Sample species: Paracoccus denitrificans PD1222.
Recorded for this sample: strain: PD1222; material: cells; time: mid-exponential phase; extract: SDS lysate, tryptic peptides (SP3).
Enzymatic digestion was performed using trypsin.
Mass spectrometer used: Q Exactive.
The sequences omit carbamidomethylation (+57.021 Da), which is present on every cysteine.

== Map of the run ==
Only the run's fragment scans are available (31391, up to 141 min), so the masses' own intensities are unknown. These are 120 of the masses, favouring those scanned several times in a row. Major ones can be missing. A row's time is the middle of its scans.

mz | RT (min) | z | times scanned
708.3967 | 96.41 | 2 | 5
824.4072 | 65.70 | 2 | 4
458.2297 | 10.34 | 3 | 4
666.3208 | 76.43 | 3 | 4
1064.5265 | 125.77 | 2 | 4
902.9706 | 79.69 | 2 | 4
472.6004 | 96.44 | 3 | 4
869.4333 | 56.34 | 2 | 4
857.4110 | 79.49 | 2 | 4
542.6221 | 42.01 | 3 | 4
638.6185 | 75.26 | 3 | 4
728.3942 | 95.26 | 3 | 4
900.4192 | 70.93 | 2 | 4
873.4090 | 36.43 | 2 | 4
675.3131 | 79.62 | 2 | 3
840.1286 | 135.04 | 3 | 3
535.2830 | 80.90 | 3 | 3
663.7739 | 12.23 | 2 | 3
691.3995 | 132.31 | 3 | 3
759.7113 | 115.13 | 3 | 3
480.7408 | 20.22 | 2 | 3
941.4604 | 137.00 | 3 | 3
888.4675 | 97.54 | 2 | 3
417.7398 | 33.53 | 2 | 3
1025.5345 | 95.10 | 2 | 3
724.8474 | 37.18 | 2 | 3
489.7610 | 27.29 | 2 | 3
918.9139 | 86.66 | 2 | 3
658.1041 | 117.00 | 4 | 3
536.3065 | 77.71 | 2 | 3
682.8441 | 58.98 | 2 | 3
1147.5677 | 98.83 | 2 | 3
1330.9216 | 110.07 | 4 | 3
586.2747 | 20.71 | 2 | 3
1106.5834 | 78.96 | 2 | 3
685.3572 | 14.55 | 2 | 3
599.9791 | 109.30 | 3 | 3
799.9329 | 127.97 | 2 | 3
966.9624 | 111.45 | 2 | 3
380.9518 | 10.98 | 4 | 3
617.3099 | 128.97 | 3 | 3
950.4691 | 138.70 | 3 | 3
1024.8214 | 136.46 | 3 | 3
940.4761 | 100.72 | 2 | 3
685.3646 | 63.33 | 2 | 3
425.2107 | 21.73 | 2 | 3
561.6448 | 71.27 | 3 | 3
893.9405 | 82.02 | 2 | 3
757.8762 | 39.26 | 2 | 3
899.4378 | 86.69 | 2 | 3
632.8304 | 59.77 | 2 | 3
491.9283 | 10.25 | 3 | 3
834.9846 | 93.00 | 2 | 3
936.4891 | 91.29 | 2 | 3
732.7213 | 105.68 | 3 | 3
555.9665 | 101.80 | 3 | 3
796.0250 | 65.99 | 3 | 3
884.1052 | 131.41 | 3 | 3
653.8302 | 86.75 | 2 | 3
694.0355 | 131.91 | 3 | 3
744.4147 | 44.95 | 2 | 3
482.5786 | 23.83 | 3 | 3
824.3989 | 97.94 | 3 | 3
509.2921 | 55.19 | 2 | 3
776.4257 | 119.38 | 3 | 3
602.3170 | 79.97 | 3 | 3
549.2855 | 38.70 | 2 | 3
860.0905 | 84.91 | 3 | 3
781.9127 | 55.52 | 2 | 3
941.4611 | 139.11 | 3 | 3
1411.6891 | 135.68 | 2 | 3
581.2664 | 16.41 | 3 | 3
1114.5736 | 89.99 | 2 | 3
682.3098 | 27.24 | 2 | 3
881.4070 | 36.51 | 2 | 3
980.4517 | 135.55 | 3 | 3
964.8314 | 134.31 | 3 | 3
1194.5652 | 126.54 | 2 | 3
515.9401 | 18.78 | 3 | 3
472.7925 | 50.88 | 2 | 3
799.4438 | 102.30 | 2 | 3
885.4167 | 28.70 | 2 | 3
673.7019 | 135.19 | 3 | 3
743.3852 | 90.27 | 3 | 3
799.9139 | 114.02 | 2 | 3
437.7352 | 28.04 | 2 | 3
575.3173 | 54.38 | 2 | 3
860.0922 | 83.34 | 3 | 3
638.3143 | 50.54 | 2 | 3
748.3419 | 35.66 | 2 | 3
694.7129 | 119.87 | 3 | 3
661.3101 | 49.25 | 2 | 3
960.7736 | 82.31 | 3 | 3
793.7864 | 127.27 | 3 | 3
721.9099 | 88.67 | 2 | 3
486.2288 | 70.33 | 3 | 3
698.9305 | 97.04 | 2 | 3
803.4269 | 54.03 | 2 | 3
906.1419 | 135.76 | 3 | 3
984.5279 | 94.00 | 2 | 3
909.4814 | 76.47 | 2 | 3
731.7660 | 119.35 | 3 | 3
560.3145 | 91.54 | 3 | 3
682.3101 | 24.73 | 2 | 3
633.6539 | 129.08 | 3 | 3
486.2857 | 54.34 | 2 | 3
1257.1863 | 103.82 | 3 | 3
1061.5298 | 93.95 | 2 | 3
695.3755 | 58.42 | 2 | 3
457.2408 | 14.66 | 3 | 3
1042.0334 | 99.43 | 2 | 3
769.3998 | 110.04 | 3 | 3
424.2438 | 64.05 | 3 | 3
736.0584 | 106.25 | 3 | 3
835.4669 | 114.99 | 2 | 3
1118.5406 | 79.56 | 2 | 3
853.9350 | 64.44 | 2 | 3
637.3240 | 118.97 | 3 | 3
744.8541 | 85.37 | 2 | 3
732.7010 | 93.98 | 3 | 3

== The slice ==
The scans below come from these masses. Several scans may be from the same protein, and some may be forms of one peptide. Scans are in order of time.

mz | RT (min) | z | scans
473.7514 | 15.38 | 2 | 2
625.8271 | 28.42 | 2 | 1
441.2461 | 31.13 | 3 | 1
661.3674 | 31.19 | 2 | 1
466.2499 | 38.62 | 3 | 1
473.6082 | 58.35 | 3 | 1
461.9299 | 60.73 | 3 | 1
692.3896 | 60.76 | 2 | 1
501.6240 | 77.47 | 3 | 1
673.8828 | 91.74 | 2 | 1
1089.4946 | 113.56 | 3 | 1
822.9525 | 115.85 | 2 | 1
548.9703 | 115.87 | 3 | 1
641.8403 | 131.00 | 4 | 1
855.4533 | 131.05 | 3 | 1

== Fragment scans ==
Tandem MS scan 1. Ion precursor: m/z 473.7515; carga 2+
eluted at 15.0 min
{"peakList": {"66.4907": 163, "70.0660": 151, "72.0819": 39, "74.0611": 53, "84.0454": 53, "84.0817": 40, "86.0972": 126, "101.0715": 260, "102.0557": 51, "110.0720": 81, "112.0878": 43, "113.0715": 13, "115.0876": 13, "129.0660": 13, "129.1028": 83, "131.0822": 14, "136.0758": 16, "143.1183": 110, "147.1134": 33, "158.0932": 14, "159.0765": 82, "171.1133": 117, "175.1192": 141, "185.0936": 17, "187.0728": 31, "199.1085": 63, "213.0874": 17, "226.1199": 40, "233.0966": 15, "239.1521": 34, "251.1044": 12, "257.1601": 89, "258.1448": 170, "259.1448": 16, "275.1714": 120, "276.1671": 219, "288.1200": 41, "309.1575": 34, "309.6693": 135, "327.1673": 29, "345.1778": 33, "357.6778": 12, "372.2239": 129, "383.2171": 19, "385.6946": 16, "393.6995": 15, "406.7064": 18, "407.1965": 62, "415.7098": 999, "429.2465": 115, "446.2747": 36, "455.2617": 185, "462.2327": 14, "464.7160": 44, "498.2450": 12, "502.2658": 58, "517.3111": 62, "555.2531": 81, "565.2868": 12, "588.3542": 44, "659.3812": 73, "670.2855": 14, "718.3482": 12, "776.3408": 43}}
Annotation: 276.1671 = y2; 175.1192 = y1; 372.2239 = y3-17; 86.0972 = imm L/I; 429.2465 = y4-17; 159.0765 = b2; 659.3812 = y7; 517.3111 = y5; 84.0454 = imm E-18; 74.0611 = a1; 102.0557 = imm E; 588.3542 = y6; 112.0878 = imm R-17; 288.1200 = b3; 446.2747 = y4; 259.1448 = y2-17; 131.0822 = a2; 158.0932 = y1-17
Top candidate: TGEAAAGITR (0.99)
Protein: Ribosomal RNA large subunit methyltransferase J (rlmJ, A1AZJ7)

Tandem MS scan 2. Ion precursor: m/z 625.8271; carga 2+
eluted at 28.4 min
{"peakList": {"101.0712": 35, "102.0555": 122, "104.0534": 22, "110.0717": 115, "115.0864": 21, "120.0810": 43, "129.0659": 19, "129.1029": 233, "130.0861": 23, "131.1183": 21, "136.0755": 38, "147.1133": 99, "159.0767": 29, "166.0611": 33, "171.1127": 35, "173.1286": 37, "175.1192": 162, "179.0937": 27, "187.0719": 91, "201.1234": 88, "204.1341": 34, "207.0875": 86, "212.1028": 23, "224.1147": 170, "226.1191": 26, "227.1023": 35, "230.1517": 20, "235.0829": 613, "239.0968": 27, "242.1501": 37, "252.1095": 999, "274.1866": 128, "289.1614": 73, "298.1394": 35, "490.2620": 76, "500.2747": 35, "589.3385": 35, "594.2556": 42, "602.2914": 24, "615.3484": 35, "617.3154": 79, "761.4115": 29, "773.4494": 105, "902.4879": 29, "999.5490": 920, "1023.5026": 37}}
Annotation: 252.1095 = b2; 999.5490 = y9; 235.0829 = b2-17; 224.1147 = a2; 175.1192 = y1; 274.1866 = y2; 102.0555 = imm E; 110.0717 = imm H; 773.4494 = y7; 617.3154 = parent-17^2+; 490.2620 = y4; 589.3385 = y5; 227.1023 = int PE; 298.1394 = int PEA; 500.2747 = y9^2+; 902.4879 = y8
Top candidate: NHPEALVSEVR (0.99)
Protein: Ribosomal RNA large subunit methyltransferase J (rlmJ, A1AZJ7)

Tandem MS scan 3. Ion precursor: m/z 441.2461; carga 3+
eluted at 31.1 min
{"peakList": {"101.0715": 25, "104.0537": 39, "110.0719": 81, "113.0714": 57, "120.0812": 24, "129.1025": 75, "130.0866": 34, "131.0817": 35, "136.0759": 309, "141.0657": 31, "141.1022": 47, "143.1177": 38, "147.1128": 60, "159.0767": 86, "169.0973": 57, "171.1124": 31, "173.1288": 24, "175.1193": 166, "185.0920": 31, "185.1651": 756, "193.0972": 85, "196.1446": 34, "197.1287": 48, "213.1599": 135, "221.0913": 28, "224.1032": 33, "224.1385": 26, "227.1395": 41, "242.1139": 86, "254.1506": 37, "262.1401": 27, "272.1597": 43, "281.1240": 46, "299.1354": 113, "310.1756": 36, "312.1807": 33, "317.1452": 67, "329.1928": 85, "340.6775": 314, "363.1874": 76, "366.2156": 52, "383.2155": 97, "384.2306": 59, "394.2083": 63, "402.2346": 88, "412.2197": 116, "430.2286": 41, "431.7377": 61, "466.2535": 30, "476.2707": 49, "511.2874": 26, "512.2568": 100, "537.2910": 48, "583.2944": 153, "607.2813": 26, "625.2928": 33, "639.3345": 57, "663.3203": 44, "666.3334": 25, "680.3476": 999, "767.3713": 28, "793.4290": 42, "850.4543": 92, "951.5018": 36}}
Annotation: 680.3476 = y6; 185.1651 = a2; 340.6775 = y6^2+; 175.1193 = y1; 583.2944 = y5; 213.1599 = b2; 512.2568 = y4; 383.2155 = y3; 850.4543 = y8; 159.0767 = int GT; 110.0719 = imm H; 317.1452 = int GTTG; 169.0973 = int PA; 141.1022 = int PA-28; 663.3203 = y6-17; 272.1597 = int IGT; 793.4290 = y7; 143.1177 = int IG-28; 254.1506 = int IGT-18; 951.5018 = y9; 131.0817 = int GT-28; 312.1807 = y2; 171.1124 = int IG; 141.0657 = int GT-18; 511.2874 = b6-18
Top candidate: VIGTTGLPAEAHR (0.99)
Protein: Phosphoglycolate phosphatase (gph, A1B995)
Apparently also in the isolation window: SLHGETIAGMTEAHPGR, 4+, precursor 441.72. Ions: 329.1928 = y3; 466.2535 = y4; 537.2910 = y5; 625.2928 = b6; 666.3334 = y6

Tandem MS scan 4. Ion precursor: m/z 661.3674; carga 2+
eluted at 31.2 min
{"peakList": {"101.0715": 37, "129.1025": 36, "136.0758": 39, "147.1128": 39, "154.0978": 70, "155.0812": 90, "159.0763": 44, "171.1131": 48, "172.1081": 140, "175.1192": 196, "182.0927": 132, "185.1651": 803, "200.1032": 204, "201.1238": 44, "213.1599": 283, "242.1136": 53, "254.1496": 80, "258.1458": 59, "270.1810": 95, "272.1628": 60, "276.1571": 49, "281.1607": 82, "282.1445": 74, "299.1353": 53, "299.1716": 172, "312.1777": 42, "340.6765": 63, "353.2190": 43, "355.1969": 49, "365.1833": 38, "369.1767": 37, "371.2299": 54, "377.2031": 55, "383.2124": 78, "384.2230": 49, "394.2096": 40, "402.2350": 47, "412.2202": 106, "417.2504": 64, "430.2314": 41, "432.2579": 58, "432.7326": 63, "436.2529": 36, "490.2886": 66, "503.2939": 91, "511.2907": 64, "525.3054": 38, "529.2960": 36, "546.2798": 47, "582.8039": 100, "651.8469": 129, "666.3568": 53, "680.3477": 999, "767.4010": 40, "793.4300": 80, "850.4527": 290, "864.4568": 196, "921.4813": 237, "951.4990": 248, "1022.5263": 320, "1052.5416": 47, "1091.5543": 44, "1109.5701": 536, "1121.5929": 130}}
The same neutral mass as scan 3, in a different charge state and at about the same time. The peaks in common include scan 3's y1, y2, y3, y6, y6^2+, y7, y8 and y9.
Annotation: 680.3477 = y6; 185.1651 = a2; 1109.5701 = y11; 850.4527 = y8; 213.1599 = b2; 951.4990 = y9; 175.1192 = y1; 270.1810 = b3; 254.1496 = int IGT-18; 793.4300 = y7; 383.2124 = y3; 511.2907 = b6-18; 340.6765 = y6^2+; 272.1628 = int IGT; 371.2299 = b4; 171.1131 = int IG; 546.2798 = y11-18^2+; 1052.5416 = y10; 1091.5543 = y11-18; 159.0763 = int GT; 353.2190 = b4-18; 312.1777 = y2; 369.1767 = int PAEA; 529.2960 = b6
Top candidate: VIGTTGLPAEAHR (0.99)
Protein: Phosphoglycolate phosphatase (gph, A1B995)

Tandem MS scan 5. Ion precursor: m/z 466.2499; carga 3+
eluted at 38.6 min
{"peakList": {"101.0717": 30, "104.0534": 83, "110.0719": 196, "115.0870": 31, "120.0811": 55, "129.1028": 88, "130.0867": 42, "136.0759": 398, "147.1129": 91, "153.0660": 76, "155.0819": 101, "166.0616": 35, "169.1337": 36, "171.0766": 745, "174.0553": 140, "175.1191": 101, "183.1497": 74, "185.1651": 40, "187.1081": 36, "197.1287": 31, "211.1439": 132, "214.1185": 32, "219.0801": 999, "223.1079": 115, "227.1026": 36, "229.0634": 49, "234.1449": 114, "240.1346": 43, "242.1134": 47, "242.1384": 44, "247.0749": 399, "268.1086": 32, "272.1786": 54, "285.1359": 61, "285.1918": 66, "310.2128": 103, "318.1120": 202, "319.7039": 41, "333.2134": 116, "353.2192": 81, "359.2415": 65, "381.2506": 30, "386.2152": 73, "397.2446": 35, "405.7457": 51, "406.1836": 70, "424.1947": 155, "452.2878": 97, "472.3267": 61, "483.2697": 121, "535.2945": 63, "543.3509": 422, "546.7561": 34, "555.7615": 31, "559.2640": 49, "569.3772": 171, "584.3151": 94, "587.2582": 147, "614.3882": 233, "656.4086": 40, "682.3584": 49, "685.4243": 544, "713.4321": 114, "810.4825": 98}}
Annotation: 136.0759 = imm Y; 110.0719 = imm H; 569.3772 = y5; 424.1947 = b5; 587.2582 = b6; 713.4321 = y7; 175.1191 = y1; 810.4825 = y8; 406.1836 = b5-18; 285.1918 = y5^2+; 359.2415 = y3; 472.3267 = y4; 405.7457 = y8^2+; 559.2640 = a6; 242.1134 = int PGS; 319.7039 = y6-18^2+; 656.4086 = y6
Top candidate: HGASAYPGSPLIAR (0.99)
Protein: Ribosomal RNA large subunit methyltransferase J (rlmJ, A1AZJ7)

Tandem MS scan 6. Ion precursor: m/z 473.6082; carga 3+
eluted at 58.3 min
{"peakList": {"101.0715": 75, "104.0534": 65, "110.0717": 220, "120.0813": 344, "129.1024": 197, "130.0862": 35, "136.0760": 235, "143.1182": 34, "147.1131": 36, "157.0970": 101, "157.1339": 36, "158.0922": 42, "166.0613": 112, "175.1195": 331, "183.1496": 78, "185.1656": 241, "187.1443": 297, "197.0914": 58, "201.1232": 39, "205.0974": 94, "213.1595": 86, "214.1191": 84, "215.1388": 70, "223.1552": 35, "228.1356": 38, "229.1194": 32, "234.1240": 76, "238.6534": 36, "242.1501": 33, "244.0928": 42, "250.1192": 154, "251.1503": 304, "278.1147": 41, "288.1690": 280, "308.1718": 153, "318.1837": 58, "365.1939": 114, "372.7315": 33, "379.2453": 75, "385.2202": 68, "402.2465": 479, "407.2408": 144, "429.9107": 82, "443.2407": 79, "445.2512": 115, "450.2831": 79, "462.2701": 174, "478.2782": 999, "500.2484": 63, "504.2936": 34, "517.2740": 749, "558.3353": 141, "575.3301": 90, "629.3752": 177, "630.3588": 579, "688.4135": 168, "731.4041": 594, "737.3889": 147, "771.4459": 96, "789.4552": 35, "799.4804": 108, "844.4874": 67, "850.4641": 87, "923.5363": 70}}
Annotation: 478.2782 = b5; 517.2740 = y4; 731.4041 = y6; 630.3588 = y5; 402.2465 = y3; 175.1195 = y1; 251.1503 = b2; 187.1443 = int LT-28; 288.1690 = b6^2+; 110.0717 = imm H; 129.1024 = int GV-28; 462.2701 = y8-18^2+; 688.4135 = b7; 308.1718 = b3; 407.2408 = b4; 365.1939 = int HGVA; 157.0970 = int GV; 771.4459 = b8-18; 575.3301 = b6; 450.2831 = a5; 379.2453 = a4; 101.0715 = imm Q; 215.1388 = int LT; 923.5363 = y8-18; 385.2202 = y3-17; 844.4874 = y7; 500.2484 = y4-17; 158.0922 = y1-17; 244.0928 = int DQ; 201.1232 = int LD-28; 228.1356 = int QV; 223.1552 = a2; 789.4552 = b8; 229.1194 = int LD
Top candidate: LHGVAPLTLDQVR (0.99)
Protein: Phosphoglycolate phosphatase (gph, A1B995)

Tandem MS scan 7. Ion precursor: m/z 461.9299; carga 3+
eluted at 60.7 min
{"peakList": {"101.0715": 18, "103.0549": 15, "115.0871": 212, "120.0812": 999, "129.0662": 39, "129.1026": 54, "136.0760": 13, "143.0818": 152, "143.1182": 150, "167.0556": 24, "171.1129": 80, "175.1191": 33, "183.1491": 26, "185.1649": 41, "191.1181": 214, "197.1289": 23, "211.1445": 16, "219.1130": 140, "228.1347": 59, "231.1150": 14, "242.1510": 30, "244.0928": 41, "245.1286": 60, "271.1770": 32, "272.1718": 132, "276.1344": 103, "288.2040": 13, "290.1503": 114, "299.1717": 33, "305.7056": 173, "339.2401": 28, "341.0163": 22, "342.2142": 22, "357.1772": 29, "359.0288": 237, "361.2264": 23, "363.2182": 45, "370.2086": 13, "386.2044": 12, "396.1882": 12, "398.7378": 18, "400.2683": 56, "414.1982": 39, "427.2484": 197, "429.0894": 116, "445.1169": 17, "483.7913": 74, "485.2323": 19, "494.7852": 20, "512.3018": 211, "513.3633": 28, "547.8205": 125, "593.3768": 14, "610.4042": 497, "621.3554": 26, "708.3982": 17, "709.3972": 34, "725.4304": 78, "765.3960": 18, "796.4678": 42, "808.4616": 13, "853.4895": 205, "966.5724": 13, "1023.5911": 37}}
Annotation: 120.0812 = imm F; 610.4042 = y5; 191.1181 = int AF-28; 115.0871 = a2; 512.3018 = y10^2+; 853.4895 = y8; 427.2484 = y8^2+; 305.7056 = y5^2+; 143.0818 = b2; 143.1182 = int GL-28; 219.1130 = int AF; 272.1718 = y2; 547.8205 = y11^2+; 290.1503 = b3; 276.1344 = int FAG; 171.1129 = int GL; 725.4304 = y6; 483.7913 = y9^2+; 228.1347 = int GLG; 400.2683 = y3; 363.2182 = y6^2+; 796.4678 = y7; 244.0928 = int GAD; 129.0662 = int AG; 1023.5911 = y10; 299.1717 = int AGLG; 175.1191 = y1; 242.1510 = int AGL; 357.1772 = int LGAD; 339.2401 = int PLK; 621.3554 = y12^2+; 183.1491 = int PL-28; 101.0715 = int AG-28; 398.7378 = y7^2+; 708.3982 = y6-17; 211.1445 = int PL; 593.3768 = y5-17; 966.5724 = y9
Top candidate: AAFAGLGADPLKPR (0.99)
Protein: Phosphoglycolate phosphatase (gph, A1B995)

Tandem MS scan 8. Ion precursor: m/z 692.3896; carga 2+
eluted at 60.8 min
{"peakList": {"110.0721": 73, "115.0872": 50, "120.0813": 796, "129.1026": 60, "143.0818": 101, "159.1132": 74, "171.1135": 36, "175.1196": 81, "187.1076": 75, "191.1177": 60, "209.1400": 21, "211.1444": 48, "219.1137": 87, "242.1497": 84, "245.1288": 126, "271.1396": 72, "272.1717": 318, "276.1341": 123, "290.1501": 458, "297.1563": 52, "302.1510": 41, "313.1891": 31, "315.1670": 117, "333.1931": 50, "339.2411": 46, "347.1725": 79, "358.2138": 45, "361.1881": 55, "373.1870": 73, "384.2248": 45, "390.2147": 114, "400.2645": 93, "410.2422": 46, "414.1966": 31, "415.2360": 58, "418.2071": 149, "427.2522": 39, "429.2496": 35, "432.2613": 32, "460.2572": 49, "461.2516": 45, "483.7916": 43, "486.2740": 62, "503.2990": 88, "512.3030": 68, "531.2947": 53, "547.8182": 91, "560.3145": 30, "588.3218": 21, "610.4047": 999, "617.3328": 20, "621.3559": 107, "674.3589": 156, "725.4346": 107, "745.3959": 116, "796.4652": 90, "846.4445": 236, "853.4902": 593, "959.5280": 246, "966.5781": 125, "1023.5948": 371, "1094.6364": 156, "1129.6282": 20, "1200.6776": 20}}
Same neutral mass as scan 7, at another charge and at about the same time. The peaks in common include scan 7's y8, y8^2+, y9, y9^2+, y10, y10^2+, y11^2+ and y12^2+.
Annotation: 610.4047 = y5; 120.0813 = imm F; 853.4902 = y8; 290.1501 = b3; 1023.5948 = y10; 272.1717 = y2; 1094.6364 = y11; 418.2071 = b5; 966.5781 = y9; 276.1341 = int FAG; 390.2147 = a5; 621.3559 = y12^2+; 725.4346 = y6; 143.0818 = b2; 400.2645 = y3; 547.8182 = y11^2+; 796.4652 = y7; 503.2990 = y10-18^2+; 219.1137 = int AF; 242.1497 = int AGL; 175.1196 = y1; 347.1725 = int AFAG; 512.3030 = y10^2+; 191.1177 = int AF-28; 361.1881 = b4; 531.2947 = b6; 115.0872 = a2; 333.1931 = a4; 211.1444 = int PL; 339.2411 = int PLK; 483.7916 = y9^2+; 427.2522 = y8^2+; 171.1135 = int GL; 588.3218 = b7
Top candidate: AAFAGLGADPLKPR (0.99)
Protein: Phosphoglycolate phosphatase (gph, A1B995)

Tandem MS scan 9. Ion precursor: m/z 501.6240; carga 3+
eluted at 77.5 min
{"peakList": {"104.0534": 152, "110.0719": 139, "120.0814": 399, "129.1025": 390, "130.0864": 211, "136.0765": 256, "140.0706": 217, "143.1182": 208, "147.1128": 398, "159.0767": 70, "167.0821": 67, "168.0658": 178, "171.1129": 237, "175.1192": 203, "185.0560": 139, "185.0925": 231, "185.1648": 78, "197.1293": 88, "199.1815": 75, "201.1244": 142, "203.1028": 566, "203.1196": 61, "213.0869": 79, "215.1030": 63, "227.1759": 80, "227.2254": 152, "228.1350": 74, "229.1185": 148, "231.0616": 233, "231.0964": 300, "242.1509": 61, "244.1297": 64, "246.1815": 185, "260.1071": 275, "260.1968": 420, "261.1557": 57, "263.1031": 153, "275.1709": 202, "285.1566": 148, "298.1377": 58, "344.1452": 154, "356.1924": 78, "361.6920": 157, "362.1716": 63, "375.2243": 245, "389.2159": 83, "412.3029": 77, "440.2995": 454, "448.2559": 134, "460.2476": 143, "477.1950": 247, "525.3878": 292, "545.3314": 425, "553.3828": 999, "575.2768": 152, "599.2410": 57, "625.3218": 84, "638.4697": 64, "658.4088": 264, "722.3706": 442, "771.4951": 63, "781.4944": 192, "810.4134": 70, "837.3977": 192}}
Annotation: 553.3828 = b5; 440.2995 = b4; 722.3706 = y6; 147.1128 = y1; 129.1025 = y1-18; 525.3878 = a5; 136.0765 = imm Y; 477.1950 = int PSYE; 375.2243 = y3; 130.0864 = y1-17; 837.3977 = y7; 781.4944 = b7; 246.1815 = y2; 361.6920 = y6^2+; 625.3218 = y5; 412.3029 = a4
Top candidate: RGLLLIDPSYEVK (0.99)
Protein: Ribosomal RNA large subunit methyltransferase J (rlmJ, A1AZJ7)

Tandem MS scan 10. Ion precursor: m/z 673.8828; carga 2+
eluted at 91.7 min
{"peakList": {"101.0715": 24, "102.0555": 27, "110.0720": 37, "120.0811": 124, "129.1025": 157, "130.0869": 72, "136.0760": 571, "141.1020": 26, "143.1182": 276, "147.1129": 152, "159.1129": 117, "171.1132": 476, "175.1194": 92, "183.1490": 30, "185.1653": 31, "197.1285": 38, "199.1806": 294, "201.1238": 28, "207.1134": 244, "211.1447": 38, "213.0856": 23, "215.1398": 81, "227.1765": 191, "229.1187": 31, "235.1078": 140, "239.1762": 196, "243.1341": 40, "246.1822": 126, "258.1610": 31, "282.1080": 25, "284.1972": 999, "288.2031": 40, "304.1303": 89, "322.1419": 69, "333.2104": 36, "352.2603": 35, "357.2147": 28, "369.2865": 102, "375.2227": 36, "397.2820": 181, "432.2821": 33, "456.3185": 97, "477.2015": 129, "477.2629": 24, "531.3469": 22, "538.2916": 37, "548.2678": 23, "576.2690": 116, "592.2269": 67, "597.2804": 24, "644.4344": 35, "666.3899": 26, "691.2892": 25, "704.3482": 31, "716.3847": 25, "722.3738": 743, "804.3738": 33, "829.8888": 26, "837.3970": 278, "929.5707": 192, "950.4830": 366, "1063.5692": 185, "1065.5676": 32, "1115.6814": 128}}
Compared with scan 9, this peptide measures about 156.10 Da lighter. Shared peaks include scan 9's y1, y2, y3, y6 and y7. Moved by the same mass: scan 9's b4 to 284.1972 (b3 here), b5 to 397.2820 (b4 here).
Annotation: 284.1972 = b3; 722.3738 = y6; 136.0760 = imm Y; 171.1132 = b2; 950.4830 = y8; 199.1806 = int LL-28; 837.3970 = y7; 143.1182 = a2; 227.1765 = int LL; 1063.5692 = y9; 397.2820 = b4; 129.1025 = y1-18; 147.1129 = y1; 477.2015 = int PSYE; 246.1822 = y2; 576.2690 = int PSYEV; 369.2865 = a4; 130.0869 = y1-17; 538.2916 = y4; 375.2227 = y3; 229.1187 = int ID; 357.2147 = y3-18; 201.1238 = int ID-28; 102.0555 = imm E; 213.0856 = int DP
Top candidate: GLLLIDPSYEVK (0.99)
Protein: Ribosomal RNA large subunit methyltransferase J (rlmJ, A1AZJ7)

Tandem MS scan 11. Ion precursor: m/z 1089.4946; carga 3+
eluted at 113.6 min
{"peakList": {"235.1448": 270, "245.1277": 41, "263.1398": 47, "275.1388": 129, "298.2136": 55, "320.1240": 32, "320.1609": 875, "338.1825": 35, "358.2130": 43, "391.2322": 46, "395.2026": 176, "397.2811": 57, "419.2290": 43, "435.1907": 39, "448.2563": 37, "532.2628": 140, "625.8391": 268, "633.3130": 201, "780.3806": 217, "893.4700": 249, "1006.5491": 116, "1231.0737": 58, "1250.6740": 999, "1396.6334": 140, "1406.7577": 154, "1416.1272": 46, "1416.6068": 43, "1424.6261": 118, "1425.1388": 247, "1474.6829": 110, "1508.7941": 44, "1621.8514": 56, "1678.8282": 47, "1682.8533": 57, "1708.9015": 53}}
Annotation: 1250.6740 = y10; 320.1609 = b3; 235.1448 = int VY-28; 625.8391 = y10^2+; 893.4700 = y7; 1425.1388 = y25^2+ isotope; 780.3806 = y6; 633.3130 = y5; 395.2026 = y3; 1406.7577 = y12; 532.2628 = y4; 1424.6261 = y25^2+; 1006.5491 = y8; 1621.8514 = y14; 263.1398 = int VY; 391.2322 = a4; 1416.1272 = y25-17^2+; 358.2130 = int PFL; 419.2290 = b4; 245.1277 = int PF; 435.1907 = int YVGD; 338.1825 = y2
Top candidate: GVYVGDSEFDEECASNTGVPFLLFTHGYR (0.90)
Protein: Phosphoglycolate phosphatase (gph, A1B995)

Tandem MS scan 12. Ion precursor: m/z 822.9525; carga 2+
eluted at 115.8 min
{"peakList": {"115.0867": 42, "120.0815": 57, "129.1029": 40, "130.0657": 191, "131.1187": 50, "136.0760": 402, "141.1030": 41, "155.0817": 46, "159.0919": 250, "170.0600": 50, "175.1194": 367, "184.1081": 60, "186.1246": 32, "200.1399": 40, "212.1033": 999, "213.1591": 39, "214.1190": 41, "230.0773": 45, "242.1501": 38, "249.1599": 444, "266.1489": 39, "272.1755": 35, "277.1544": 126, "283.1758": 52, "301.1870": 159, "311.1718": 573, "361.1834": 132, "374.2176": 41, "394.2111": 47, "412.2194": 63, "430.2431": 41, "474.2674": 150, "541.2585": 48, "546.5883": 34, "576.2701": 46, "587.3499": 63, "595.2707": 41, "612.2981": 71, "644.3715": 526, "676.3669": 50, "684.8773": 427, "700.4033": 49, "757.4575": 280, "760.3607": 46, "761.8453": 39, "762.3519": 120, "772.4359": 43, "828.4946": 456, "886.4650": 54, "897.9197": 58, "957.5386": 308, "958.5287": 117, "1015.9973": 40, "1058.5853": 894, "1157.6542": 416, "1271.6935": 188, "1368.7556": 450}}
Annotation: 212.1033 = int PN; 1058.5853 = y10; 311.1718 = int PNV; 644.3715 = y6; 828.4946 = y8; 1368.7556 = y13; 249.1599 = a2; 684.8773 = y13^2+; 1157.6542 = y11; 136.0760 = imm Y; 175.1194 = y1; 957.5386 = y9; 757.4575 = y7; 1271.6935 = y12; 474.2674 = y4; 361.1834 = y3; 277.1544 = b2; 612.2981 = int PNVTEA; 412.2194 = int PNVT; 587.3499 = y5; 184.1081 = int PN-28; 676.3669 = y13-17^2+; 541.2585 = int PNVTE; 214.1190 = int NV; 242.1501 = int ALG; 186.1246 = int NV-28
Top candidate: LYPNVTEALGILADR (0.99)
Protein: Phosphoglycolate phosphatase (gph, A1B995)

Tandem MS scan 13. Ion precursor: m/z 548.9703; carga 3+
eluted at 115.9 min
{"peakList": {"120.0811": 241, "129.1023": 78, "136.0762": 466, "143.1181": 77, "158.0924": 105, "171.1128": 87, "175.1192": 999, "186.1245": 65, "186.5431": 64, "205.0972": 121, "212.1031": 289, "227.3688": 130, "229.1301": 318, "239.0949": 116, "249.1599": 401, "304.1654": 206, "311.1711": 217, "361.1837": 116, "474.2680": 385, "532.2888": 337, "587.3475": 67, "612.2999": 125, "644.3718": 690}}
The same neutral mass as scan 12, in a different charge state and at about the same time. Recurring here: scan 12's y1, y3, y4, y5 and y6.
Annotation: 175.1192 = y1; 644.3718 = y6; 136.0762 = imm Y; 249.1599 = a2; 474.2680 = y4; 212.1031 = int PN; 311.1711 = int PNV; 612.2999 = int PNVTEA; 361.1837 = y3; 158.0924 = y1-17; 171.1128 = int LG; 143.1181 = int LG-28; 587.3475 = y5
Top candidate: LYPNVTEALGILADR (0.90)
Protein: Phosphoglycolate phosphatase (gph, A1B995)

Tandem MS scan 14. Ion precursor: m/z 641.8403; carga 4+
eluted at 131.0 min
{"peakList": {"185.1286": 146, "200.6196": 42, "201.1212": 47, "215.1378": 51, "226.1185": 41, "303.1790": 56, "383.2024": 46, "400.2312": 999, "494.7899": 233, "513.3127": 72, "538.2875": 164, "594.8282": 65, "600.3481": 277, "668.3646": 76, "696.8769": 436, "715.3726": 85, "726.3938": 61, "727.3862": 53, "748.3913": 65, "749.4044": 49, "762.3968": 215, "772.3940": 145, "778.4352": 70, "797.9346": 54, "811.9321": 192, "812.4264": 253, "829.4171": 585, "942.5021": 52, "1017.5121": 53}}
Annotation: 400.2312 = y3; 829.4171 = y8; 696.8769 = b13^2+; 600.3481 = y5; 812.4264 = b15^2+ isotope; 762.3968 = b14^2+; 811.9321 = b15^2+; 538.2875 = b10^2+; 185.1286 = b2; 772.3940 = y7; 715.3726 = y6; 668.3646 = b12^2+; 513.3127 = y4; 594.8282 = b11^2+; 303.1790 = y2; 1017.5121 = b20-18^2+; 942.5021 = y9; 383.2024 = y3-17; 200.6196 = y3^2+; 226.1185 = int PQ
Top candidate: AILDHFGIAHLFGMVIGGDSLPQR (0.99)
Protein: Phosphoglycolate phosphatase (gph, A1B995)

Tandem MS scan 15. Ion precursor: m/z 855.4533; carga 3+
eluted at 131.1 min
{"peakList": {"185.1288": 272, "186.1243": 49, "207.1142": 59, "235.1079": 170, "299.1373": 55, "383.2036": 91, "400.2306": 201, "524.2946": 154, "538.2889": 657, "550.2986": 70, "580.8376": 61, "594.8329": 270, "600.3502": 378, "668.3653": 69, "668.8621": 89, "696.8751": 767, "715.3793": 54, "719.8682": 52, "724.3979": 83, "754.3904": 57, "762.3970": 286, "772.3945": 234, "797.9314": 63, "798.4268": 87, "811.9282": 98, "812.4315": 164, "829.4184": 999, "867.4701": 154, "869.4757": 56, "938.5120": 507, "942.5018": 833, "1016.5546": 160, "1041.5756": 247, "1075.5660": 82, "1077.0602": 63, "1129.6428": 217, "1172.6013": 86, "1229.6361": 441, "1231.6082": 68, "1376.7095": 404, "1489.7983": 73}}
The same neutral mass as scan 14, at another charge and at about the same time. Shared peaks include that scan's b14^2+, b15^2+, y3, y5, y6, y7, y8 and y9.
Annotation: 829.4184 = y8; 942.5018 = y9; 696.8751 = b13^2+; 538.2889 = b10^2+; 938.5120 = b9; 1229.6361 = y12; 1376.7095 = y13; 600.3502 = y5; 762.3970 = b14^2+; 185.1288 = b2; 594.8329 = b11^2+; 1041.5756 = y10; 772.3945 = y7; 400.2306 = y3; 812.4315 = b15^2+ isotope; 867.4701 = b8; 811.9282 = b15^2+; 383.2036 = y3-17; 668.8621 = b12^2+ isotope; 1172.6013 = y11; 1075.5660 = b10; 1489.7983 = y14; 550.2986 = b5; 668.3653 = b12^2+; 754.3904 = b7; 715.3793 = y6
Top candidate: AILDHFGIAHLFGMVIGGDSLPQR (0.99)
Protein: Phosphoglycolate phosphatase (gph, A1B995)

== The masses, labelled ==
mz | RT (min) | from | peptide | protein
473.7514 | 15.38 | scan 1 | TGEAAAGITR | rlmJ
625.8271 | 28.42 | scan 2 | NHPEALVSEVR | rlmJ
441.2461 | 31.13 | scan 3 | VIGTTGLPAEAHR | gph
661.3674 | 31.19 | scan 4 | VIGTTGLPAEAHR | gph
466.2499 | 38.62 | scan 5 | HGASAYPGSPLIAR | rlmJ
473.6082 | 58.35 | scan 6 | LHGVAPLTLDQVR | gph
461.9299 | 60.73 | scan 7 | AAFAGLGADPLKPR | gph
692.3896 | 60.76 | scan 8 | AAFAGLGADPLKPR | gph
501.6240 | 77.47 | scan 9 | RGLLLIDPSYEVK | rlmJ
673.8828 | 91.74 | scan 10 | GLLLIDPSYEVK | rlmJ
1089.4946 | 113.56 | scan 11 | GVYVGDSEFDEECASNTGVPFLLFTHGYR | gph
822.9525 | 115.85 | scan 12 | LYPNVTEALGILADR | gph
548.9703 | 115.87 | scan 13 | LYPNVTEALGILADR | gph
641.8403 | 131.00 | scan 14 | AILDHFGIAHLFGMVIGGDSLPQR | gph
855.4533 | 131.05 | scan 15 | AILDHFGIAHLFGMVIGGDSLPQR | gph

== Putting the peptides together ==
- Scans 1, 2, 5, 9 and 10: 5 peptides of Ribosomal RNA large subunit methyltransferase J (rlmJ, A1AZJ7). These scans cover residues 58-67, 91-104, 154-166 and 210-220 of its 257 residues.
- Scans 3, 4, 6, 7, 8, 11, 12, 13, 14 and 15: 6 peptides of Phosphoglycolate phosphatase (gph, A1B995). These scans cover residues 35-47, 61-73, 92-106, 123-146 and 155-197 of its 227 residues.